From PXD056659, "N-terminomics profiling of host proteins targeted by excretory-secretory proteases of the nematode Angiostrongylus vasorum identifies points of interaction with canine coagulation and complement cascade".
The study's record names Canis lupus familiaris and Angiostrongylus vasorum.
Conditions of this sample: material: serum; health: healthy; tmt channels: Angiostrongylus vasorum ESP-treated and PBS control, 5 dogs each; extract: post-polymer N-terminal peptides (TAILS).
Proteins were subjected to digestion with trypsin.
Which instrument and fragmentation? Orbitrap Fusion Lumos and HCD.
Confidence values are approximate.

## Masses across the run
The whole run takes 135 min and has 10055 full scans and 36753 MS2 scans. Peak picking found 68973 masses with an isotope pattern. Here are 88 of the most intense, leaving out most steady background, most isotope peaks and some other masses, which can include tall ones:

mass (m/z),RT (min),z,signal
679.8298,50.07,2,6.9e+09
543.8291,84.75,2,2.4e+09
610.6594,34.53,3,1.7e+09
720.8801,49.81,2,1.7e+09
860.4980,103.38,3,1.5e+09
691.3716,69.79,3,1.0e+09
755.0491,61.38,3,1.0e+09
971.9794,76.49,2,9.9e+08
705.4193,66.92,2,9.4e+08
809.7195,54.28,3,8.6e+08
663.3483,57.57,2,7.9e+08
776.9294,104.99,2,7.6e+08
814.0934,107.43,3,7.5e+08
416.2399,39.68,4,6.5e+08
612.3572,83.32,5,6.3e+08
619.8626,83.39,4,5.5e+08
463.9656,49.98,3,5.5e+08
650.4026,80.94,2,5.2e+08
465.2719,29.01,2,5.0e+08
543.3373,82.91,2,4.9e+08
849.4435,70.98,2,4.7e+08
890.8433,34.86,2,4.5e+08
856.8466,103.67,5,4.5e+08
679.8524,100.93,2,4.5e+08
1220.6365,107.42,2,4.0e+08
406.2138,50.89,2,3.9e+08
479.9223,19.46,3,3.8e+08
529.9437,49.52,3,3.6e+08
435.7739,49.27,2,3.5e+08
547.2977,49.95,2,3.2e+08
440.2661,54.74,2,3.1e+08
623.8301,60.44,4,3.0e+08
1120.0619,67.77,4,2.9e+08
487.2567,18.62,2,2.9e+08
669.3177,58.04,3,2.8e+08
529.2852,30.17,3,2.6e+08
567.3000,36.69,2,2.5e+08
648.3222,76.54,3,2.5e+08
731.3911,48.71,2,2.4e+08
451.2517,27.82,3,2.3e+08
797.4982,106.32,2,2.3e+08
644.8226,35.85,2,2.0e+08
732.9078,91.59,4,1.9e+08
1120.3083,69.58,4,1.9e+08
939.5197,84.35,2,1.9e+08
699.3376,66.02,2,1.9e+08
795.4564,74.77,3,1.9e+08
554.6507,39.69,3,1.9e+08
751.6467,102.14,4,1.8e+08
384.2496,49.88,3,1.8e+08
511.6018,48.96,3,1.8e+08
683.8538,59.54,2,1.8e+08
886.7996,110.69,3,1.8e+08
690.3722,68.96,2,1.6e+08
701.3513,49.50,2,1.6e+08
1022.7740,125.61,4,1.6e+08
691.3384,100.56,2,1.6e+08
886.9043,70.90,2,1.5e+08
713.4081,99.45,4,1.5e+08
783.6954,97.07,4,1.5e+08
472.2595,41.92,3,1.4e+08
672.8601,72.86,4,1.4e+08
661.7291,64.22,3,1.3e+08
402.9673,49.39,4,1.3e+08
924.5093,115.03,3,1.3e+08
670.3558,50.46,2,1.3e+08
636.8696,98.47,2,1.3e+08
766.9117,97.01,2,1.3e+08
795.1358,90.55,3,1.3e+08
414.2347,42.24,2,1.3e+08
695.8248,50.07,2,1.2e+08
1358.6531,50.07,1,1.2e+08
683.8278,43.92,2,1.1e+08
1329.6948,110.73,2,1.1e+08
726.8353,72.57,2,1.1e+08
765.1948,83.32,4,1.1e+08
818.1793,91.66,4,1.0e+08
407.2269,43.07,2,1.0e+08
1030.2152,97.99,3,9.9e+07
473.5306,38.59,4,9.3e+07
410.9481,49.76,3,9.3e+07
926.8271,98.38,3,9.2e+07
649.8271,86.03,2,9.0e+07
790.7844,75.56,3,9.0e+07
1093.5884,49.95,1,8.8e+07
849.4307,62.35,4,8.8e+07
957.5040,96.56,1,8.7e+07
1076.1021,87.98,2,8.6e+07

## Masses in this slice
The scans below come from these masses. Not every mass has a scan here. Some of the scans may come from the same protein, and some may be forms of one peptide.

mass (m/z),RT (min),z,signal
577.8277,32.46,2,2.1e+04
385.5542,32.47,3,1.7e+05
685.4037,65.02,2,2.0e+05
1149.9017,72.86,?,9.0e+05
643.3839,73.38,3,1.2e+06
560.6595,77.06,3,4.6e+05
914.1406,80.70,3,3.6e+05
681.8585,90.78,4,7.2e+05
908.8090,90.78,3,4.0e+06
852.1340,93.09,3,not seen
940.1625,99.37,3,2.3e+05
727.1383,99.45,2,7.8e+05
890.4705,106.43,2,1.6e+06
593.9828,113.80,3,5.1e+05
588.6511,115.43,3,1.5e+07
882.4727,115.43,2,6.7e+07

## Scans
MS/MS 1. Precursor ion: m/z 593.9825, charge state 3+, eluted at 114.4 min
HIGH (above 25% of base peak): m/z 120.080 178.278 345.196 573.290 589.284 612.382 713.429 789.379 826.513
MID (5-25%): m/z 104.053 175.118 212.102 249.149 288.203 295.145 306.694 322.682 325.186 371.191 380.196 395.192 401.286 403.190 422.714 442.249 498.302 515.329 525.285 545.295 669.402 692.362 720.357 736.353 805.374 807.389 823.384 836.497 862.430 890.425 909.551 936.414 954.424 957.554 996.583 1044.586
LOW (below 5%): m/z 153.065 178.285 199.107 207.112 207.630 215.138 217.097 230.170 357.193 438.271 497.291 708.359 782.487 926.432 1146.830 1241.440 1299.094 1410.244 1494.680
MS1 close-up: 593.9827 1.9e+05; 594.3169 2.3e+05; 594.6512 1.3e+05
Sequences that fit:
- [TMT6plex]-DPM[Oxidation]FSMITPNILR | very high
Protein: Complement C3 (C3, A0A8C0NYP3, Canis lupus)
Assigned peaks: 175.118 -> y1; 288.203 -> y2; 401.286 -> y3; 515.329 -> y4; 612.382 -> y5; 306.694 -> y5^2+; 713.429 -> y6; 826.513 -> y7; 957.554 -> y8; 1044.586 -> y9; 345.196 -> b1; 442.249 -> b2; 589.284 -> b3; 736.353 -> b4; 823.384 -> b5; 954.424 -> b6; 498.302 -> y4-NH3; 525.285 -> b3-CH4SO; 805.374 -> b5-H2O; 890.425 -> b6-CH4SO; 936.414 -> b6-H2O; 708.359 -> a4; 926.432 -> a6; 199.107 -> int TP; 212.102 -> int PN; 215.138 -> int IT; 325.186 -> int PNI; 438.271 -> int PNIL; 104.053 -> imm M; 120.080 -> imm F; 230.170 -> cleaved tag

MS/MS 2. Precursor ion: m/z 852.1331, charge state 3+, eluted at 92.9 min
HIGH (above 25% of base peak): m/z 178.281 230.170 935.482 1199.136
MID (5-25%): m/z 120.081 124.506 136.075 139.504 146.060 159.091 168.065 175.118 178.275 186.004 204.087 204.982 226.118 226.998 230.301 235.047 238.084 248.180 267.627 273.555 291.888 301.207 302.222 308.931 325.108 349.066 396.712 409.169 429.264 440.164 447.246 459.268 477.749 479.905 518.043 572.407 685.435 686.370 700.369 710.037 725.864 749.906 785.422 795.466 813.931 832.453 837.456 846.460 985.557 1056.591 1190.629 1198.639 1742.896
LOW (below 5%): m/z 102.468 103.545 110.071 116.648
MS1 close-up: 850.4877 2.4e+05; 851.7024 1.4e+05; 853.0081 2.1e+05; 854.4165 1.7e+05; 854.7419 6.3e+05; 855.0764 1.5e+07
Sequences that fit:
- [TMT6plex]-AQAGVRPGATC[Carbamidomethyl]TVAGWGLLGLNR | high
Protein: Peptidase S1 domain-containing protein (A0A8C0RIH2, Canis lupus)
Assigned peaks: 175.118 -> y1; 459.268 -> y4; 685.435 -> y6; 985.557 -> y9; 1056.591 -> y10; 1742.896 -> y17; 301.207 -> b1; 429.264 -> b2; 700.369 -> b12^2+; 749.906 -> b13^2+; 785.422 -> b14^2+; 813.931 -> b15^2+; 935.482 -> b17^2+; 1190.629 -> b22^2+; 795.466 -> b6-NH3; 846.460 -> precursor-NH3^3+; 226.118 -> int PGA; 159.091 -> imm W; 230.170 -> cleaved tag

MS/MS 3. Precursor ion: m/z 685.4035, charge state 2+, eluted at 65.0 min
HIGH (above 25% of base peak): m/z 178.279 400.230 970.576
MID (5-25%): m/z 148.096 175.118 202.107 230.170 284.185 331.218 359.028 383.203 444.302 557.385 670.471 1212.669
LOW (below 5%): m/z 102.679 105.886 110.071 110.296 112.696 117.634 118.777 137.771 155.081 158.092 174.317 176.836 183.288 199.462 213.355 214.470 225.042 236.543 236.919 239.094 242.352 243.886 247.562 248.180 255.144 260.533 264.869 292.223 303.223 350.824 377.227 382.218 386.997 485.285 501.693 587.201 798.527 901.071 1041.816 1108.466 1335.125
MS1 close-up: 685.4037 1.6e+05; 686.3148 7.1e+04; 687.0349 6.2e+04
Sequences that fit:
- [TMT6plex]-TLIIQGDPGAR | very high
Protein: Complement C3 (C3, A0A8C0NYP3, Canis lupus)
Assigned peaks: 175.118 -> y1; 400.230 -> y4; 331.218 -> b1; 444.302 -> b2; 557.385 -> b3; 670.471 -> b4; 798.527 -> b5; 970.576 -> b7; 158.092 -> y1-NH3; 382.218 -> y4-H2O; 383.203 -> y4-NH3; 303.223 -> a1; 155.081 -> int PG; 230.170 -> cleaved tag

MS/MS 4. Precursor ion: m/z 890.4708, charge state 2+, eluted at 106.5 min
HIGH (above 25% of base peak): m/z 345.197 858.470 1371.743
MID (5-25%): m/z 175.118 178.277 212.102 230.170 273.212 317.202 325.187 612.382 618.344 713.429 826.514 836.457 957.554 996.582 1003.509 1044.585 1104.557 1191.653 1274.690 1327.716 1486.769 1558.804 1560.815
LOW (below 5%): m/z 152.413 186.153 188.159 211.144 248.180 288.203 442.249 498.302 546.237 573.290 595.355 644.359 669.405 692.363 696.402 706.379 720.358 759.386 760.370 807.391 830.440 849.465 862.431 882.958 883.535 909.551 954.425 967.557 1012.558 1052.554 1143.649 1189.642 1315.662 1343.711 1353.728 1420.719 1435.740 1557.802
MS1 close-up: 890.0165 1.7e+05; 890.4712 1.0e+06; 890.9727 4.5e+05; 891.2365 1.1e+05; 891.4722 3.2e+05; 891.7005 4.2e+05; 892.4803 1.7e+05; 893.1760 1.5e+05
The same neutral mass as scan 1, in a different charge state, but 8 min earlier. A modification may sit on another residue here, which would move the fragments between the two sites. The peaks in common include that scan's b1, b2, b6, y1, y2, y5, y6 and y7.
Sequences that fit:
- [TMT6plex]-DPMFSM[Oxidation]ITPNILR | moderate
- [TMT6plex]-DPM[Oxidation]FSMITPNILR | very low
Same sequence; the site is what is uncertain.
Protein: Complement C3 (C3, A0A8C0NYP3, Canis lupus)
Assigned peaks (top candidate): 175.118 -> y1; 288.203 -> y2; 612.382 -> y5; 713.429 -> y6; 826.514 -> y7; 1435.740 -> y12; 345.197 -> b1; 442.249 -> b2; 573.290 -> b3; 720.358 -> b4; 807.391 -> b5; 954.425 -> b6; 498.302 -> y4-NH3; 595.355 -> y5-NH3; 696.402 -> y6-NH3; 909.551 -> y8-CH4SO; 996.582 -> y9-CH4SO; 1143.649 -> y10-CH4SO; 1189.642 -> y10-H2O; 1274.690 -> y11-CH4SO; 1371.743 -> y12-CH4SO; 1003.509 -> b7-CH4SO; 1104.557 -> b8-CH4SO; 1315.662 -> b10-CH4SO; 317.202 -> a1; 692.363 -> a4; 858.470 -> precursor-CH4SO^2+; 325.187 -> int PNI; 230.170 -> cleaved tag

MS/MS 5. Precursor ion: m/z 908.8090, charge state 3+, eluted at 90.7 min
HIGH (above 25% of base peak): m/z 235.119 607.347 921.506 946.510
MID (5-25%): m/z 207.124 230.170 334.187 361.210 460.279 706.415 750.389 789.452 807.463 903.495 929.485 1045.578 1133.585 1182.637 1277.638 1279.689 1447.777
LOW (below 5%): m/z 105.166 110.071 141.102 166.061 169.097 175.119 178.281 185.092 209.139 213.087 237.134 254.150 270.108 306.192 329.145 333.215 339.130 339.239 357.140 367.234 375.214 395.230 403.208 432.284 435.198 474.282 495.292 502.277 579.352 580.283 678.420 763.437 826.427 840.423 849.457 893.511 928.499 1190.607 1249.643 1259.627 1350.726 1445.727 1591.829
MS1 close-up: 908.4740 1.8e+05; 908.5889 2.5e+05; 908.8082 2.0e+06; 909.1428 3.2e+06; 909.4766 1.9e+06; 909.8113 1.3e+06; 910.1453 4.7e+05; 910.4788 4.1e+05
Sequences that fit:
- [TMT6plex]-MVFVTNPDGSPAPHVPVGIQNYR | very high
Protein: Complement C3 (C3, A0A8C0NYP3, Canis lupus)
Assigned peaks: 175.119 -> y1; 580.283 -> y4; 750.389 -> y6; 849.457 -> y7; 946.510 -> y8; 1045.578 -> y9; 1182.637 -> y10; 1279.689 -> y11; 1350.726 -> y12; 1447.777 -> y13; 1591.829 -> y15; 361.210 -> b1; 460.279 -> b2; 607.347 -> b3; 706.415 -> b4; 807.463 -> b5; 921.506 -> b6; 1133.585 -> b8; 1190.607 -> b9; 1277.638 -> b10; 1445.727 -> b12; 840.423 -> b14^2+; 435.198 -> y3-NH3; 929.485 -> y8-NH3; 789.452 -> b5-H2O; 903.495 -> b6-H2O; 1259.627 -> b10-H2O; 333.215 -> a1; 432.284 -> a2; 579.352 -> a3; 678.420 -> a4; 893.511 -> a6; 1249.643 -> a10; 141.102 -> int PA-CO; 169.097 -> int PA; 185.092 -> int SP; 207.124 -> int PH-CO; 209.139 -> int HV-CO; 213.087 -> int PD; 235.119 -> int PH; 237.134 -> int HV; 254.150 -> int PVG; 270.108 -> int PDG; 334.187 -> int PHV; 357.140 -> int PDGS; 367.234 -> int PVGI; 403.208 -> int PAPH; 495.292 -> int PVGIQ; 502.277 -> int PAPHV; 110.071 -> imm H; 230.170 -> cleaved tag

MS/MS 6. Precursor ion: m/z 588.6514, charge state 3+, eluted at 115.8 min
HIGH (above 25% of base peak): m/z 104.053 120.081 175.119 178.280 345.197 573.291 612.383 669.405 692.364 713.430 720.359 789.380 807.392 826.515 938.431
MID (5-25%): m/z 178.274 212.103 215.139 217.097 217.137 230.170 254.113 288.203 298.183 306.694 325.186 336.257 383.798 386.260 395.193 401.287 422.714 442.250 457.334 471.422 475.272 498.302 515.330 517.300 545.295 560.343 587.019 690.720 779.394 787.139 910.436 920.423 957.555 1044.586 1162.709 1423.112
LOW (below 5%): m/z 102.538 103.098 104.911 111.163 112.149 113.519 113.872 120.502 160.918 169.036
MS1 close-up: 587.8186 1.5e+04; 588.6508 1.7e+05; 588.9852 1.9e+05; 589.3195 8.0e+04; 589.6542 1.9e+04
Relative to scan 1, this peptide measures about 15.99 Da lighter. Shared peaks include scan 1's y3, y4, y5, y5^2+, y6, y7, y8 and y9. Shifted by that mass: scan 1's b3 to 573.291, b4 to 720.359, b5 to 807.392, b6 to 938.431.
Sequences that fit:
- [TMT6plex]-DPMFSMITPNILR | very high
Protein: Complement C3 (C3, A0A8C0NYP3, Canis lupus)
Assigned peaks: 175.119 -> y1; 288.203 -> y2; 401.287 -> y3; 515.330 -> y4; 612.383 -> y5; 306.694 -> y5^2+; 713.430 -> y6; 826.515 -> y7; 957.555 -> y8; 1044.586 -> y9; 345.197 -> b1; 442.250 -> b2; 573.291 -> b3; 720.359 -> b4; 807.392 -> b5; 938.431 -> b6; 498.302 -> y4-NH3; 298.183 -> y5-NH3^2+; 789.380 -> b5-H2O; 920.423 -> b6-H2O; 545.295 -> a3; 692.364 -> a4; 779.394 -> a5; 910.436 -> a6; 212.103 -> int PN; 215.139 -> int IT; 325.186 -> int PNI; 104.053 -> imm M; 120.081 -> imm F; 230.170 -> cleaved tag

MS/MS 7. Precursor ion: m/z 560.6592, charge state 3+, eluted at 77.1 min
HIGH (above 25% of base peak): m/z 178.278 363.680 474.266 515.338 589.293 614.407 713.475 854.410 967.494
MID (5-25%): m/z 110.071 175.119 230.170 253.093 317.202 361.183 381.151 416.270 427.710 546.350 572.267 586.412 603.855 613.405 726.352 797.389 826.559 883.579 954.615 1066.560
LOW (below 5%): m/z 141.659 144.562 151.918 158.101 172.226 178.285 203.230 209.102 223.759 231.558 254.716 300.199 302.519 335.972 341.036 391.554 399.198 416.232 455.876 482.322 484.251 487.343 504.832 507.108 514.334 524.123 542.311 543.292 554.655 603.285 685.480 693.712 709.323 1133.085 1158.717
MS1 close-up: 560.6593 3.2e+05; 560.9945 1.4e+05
Sequences that fit:
- [TMT6plex]-SVVVVLGAHDLGER | very high
Protein: Elastase, neutrophil expressed (ELANE, Q8MJD1, Canis lupus)
Assigned peaks: 175.119 -> y1; 361.183 -> y3; 474.266 -> y4; 589.293 -> y5; 726.352 -> y6; 363.680 -> y6^2+; 797.389 -> y7; 399.198 -> y7^2+; 854.410 -> y8; 427.710 -> y8^2+; 967.494 -> y9; 484.251 -> y9^2+; 1066.560 -> y10; 317.202 -> b1; 416.270 -> b2; 515.338 -> b3; 614.407 -> b4; 713.475 -> b5; 826.559 -> b6; 883.579 -> b7; 954.615 -> b8; 603.855 -> b10^2+; 572.267 -> y5-NH3; 709.323 -> y6-NH3; 487.343 -> a3; 586.412 -> a4; 685.480 -> a5; 554.655 -> precursor-H2O^3+; 209.102 -> int AH; 253.093 -> int HD; 381.151 -> int GAHD; 110.071 -> imm H; 230.170 -> cleaved tag

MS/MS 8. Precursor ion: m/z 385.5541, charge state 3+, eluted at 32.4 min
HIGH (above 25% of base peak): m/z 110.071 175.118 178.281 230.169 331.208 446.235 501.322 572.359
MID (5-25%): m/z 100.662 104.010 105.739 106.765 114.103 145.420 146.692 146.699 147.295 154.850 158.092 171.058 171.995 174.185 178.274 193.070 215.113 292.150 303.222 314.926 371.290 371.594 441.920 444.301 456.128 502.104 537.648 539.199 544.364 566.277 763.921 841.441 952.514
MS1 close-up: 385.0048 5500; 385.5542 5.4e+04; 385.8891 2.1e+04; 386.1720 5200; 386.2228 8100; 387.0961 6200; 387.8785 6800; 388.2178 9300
Sequences that fit:
- [TMT6plex]-TLGAHDVGR | very high
Protein: Peptidase S1 domain-containing protein (A0A8C0RIH2, Canis lupus)
Assigned peaks: 175.118 -> y1; 331.208 -> y3; 446.235 -> y4; 292.150 -> y5^2+; 444.301 -> b2; 501.322 -> b3; 572.359 -> b4; 158.092 -> y1-NH3; 215.113 -> y2-NH3; 303.222 -> a1; 544.364 -> a4; 110.071 -> imm H; 230.169 -> cleaved tag

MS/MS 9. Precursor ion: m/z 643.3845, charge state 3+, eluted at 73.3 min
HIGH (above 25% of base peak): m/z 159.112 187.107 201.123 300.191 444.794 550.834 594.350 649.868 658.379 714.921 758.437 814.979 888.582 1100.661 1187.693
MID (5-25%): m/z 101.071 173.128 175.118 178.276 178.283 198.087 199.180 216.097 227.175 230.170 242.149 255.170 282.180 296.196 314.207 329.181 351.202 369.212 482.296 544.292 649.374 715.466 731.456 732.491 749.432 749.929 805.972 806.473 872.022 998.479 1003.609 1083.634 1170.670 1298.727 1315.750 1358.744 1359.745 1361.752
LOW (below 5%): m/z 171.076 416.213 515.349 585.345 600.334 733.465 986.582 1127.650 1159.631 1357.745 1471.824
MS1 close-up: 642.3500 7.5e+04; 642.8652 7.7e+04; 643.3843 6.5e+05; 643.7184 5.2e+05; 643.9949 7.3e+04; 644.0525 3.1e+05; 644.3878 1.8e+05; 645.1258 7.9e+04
Sequences that fit:
- SVIISIQSPDGVTVK[TMT6plex]R | very high
Protein: Complement C3 (C3, A0A8C0NYP3, Canis lupus)
Assigned peaks: 175.118 -> y1; 732.491 -> y4; 888.582 -> y6; 444.794 -> y6^2+; 1003.609 -> y7; 1100.661 -> y8; 550.834 -> y8^2+; 1187.693 -> y9; 594.350 -> y9^2+; 1315.750 -> y10; 658.379 -> y10^2+; 714.921 -> y11^2+; 758.437 -> y12^2+; 814.979 -> y13^2+; 187.107 -> b2; 300.191 -> b3; 515.349 -> y2-NH3; 715.466 -> y4-NH3; 986.582 -> y7-NH3; 1083.634 -> y8-NH3; 1170.670 -> y9-NH3; 585.345 -> y9-H2O^2+; 1298.727 -> y10-NH3; 649.374 -> y10-H2O^2+; 649.868 -> y10-NH3^2+; 749.432 -> y12-H2O^2+; 749.929 -> y12-NH3^2+; 805.972 -> y13-H2O^2+; 806.473 -> y13-NH3^2+; 282.180 -> b3-H2O; 482.296 -> b5-H2O; 159.112 -> a2; 173.128 -> int IS-CO; 198.087 -> int QS-H2O; 199.180 -> int II-CO; 201.123 -> int IS; 216.097 -> int QS; 227.175 -> int II; 242.149 -> int IQ; 296.196 -> int IIS-H2O; 314.207 -> int IIS; 329.181 -> int SIQ; 416.213 -> int SIQS; 101.071 -> imm Q; 230.170 -> cleaved tag

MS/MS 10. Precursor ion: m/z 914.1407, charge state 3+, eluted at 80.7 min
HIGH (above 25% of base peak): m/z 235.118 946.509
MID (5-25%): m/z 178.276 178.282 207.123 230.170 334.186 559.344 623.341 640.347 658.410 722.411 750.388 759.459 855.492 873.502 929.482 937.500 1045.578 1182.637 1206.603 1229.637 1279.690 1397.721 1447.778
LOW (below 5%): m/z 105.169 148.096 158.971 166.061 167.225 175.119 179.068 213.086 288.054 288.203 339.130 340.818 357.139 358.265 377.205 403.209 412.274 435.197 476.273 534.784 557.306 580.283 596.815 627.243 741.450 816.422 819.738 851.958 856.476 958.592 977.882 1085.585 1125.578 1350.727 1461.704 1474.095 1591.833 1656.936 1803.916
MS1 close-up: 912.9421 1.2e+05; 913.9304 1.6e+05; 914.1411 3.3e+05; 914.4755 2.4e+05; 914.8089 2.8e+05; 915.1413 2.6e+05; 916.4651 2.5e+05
Relative to scan 5, the neutral mass is about 16.00 Da heavier. The peaks in common include that scan's y6, y8, y9, y10, y11, y12, y13 and y15. Shifted by that mass: scan 5's b1 to 377.205, b2 to 476.273, b3 to 623.341, b4 to 722.411, b6 to 937.500.
Sequences that fit:
- [TMT6plex]-M[Oxidation]VFVTNPDGSPAPHVPVGIQNYR | very high
Protein: Complement C3 (C3, A0A8C0NYP3, Canis lupus)
Assigned peaks: 175.119 -> y1; 580.283 -> y4; 750.388 -> y6; 946.509 -> y8; 1045.578 -> y9; 1182.637 -> y10; 1279.690 -> y11; 640.347 -> y11^2+; 1350.727 -> y12; 1447.778 -> y13; 1591.833 -> y15; 1803.916 -> y17; 377.205 -> b1; 476.273 -> b2; 623.341 -> b3; 722.411 -> b4; 937.500 -> b6; 1206.603 -> b9; 435.197 -> y3-NH3; 929.482 -> y8-NH3; 412.274 -> b2-CH4SO; 559.344 -> b3-CH4SO; 658.410 -> b4-CH4SO; 759.459 -> b5-CH4SO; 873.502 -> b6-CH4SO; 1085.585 -> b8-CH4SO; 1229.637 -> b10-CH4SO; 1397.721 -> b12-CH4SO; 207.123 -> int PH-CO; 213.086 -> int PD; 235.118 -> int PH; 334.186 -> int PHV; 357.139 -> int PDGS; 403.209 -> int PAPH; 230.170 -> cleaved tag

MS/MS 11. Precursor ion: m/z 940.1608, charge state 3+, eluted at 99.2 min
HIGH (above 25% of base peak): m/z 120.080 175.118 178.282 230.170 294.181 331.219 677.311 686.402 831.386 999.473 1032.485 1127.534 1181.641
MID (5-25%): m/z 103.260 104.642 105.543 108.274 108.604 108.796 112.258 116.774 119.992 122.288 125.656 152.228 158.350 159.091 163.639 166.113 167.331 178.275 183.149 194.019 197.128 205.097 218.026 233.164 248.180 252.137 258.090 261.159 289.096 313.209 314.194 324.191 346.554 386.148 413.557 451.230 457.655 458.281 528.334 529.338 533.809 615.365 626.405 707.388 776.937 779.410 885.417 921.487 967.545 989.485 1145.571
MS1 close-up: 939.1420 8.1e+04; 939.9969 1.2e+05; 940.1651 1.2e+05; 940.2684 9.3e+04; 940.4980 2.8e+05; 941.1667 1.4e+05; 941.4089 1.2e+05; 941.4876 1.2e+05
Sequences that fit:
- FLYGK[TMT6plex]EVDGTAFVIFGVQDGDRR | high
Protein: Complement C3 (C3, A0A8C0NYP3, Canis lupus)
Assigned peaks: 175.118 -> y1; 331.219 -> y2; 166.113 -> y2^2+; 252.137 -> y4^2+; 261.159 -> b2; 967.545 -> b6; 533.809 -> b7^2+; 1181.641 -> b8; 779.410 -> b12^2+; 313.209 -> y2-H2O; 314.194 -> y2-NH3; 885.417 -> y8-NH3; 1032.485 -> y9-NH3; 1145.571 -> y10-NH3; 233.164 -> a2; 707.388 -> int YGK[TMT6plex]E; 120.080 -> imm F; 230.170 -> cleaved tag

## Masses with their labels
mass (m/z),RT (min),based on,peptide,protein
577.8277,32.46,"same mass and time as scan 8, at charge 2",[TMT6plex]-TLGAHDVGR,Peptidase S1 domain-containing protein (A0A8C0RIH2)
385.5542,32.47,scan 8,[TMT6plex]-TLGAHDVGR,Peptidase S1 domain-containing protein (A0A8C0RIH2)
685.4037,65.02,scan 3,[TMT6plex]-TLIIQGDPGAR,Complement C3 (A0A8C0NYP3)
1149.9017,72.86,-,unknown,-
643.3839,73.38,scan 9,SVIISIQSPDGVTVK[TMT6plex]R,Complement C3 (A0A8C0NYP3)
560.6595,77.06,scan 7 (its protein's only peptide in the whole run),[TMT6plex]-SVVVVLGAHDLGER,ELANE (rests on one peptide)
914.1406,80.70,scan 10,[TMT6plex]-M[Oxidation]VFVTNPDGSPAPHVPVGIQNYR,Complement C3 (A0A8C0NYP3)
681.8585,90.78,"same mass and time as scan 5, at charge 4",[TMT6plex]-MVFVTNPDGSPAPHVPVGIQNYR,Complement C3 (A0A8C0NYP3)
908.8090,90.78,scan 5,[TMT6plex]-MVFVTNPDGSPAPHVPVGIQNYR,Complement C3 (A0A8C0NYP3)
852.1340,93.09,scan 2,[TMT6plex]-AQAGVRPGATC[Carbamidomethyl]TVAGWGLLGLNR,Peptidase S1 domain-containing protein (A0A8C0RIH2)
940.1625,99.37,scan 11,FLYGK[TMT6plex]EVDGTAFVIFGVQDGDRR,Complement C3 (A0A8C0NYP3)
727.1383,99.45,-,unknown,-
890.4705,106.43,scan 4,[TMT6plex]-DPMFSM[Oxidation]ITPNILR (site uncertain),Complement C3 (A0A8C0NYP3)
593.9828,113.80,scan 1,[TMT6plex]-DPM[Oxidation]FSMITPNILR,Complement C3 (A0A8C0NYP3)
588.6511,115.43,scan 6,[TMT6plex]-DPMFSMITPNILR,Complement C3 (A0A8C0NYP3)
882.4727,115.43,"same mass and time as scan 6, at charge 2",[TMT6plex]-DPMFSMITPNILR,Complement C3 (A0A8C0NYP3)

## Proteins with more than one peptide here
- Scans 1, 3, 4, 5, 6, 9, 10 and 11: 5 peptides of Complement C3 (C3, A0A8C0NYP3, Canis lupus). These scans cover residues 73-85, 211-226, 308-330, 422-444 and 630-640 of its 1713 residues.
- Scans 2 and 8: 2 peptides of Peptidase S1 domain-containing protein (A0A8C0RIH2, Canis lupus). These scans cover residues 74-82 and 133-155 of its 299 residues.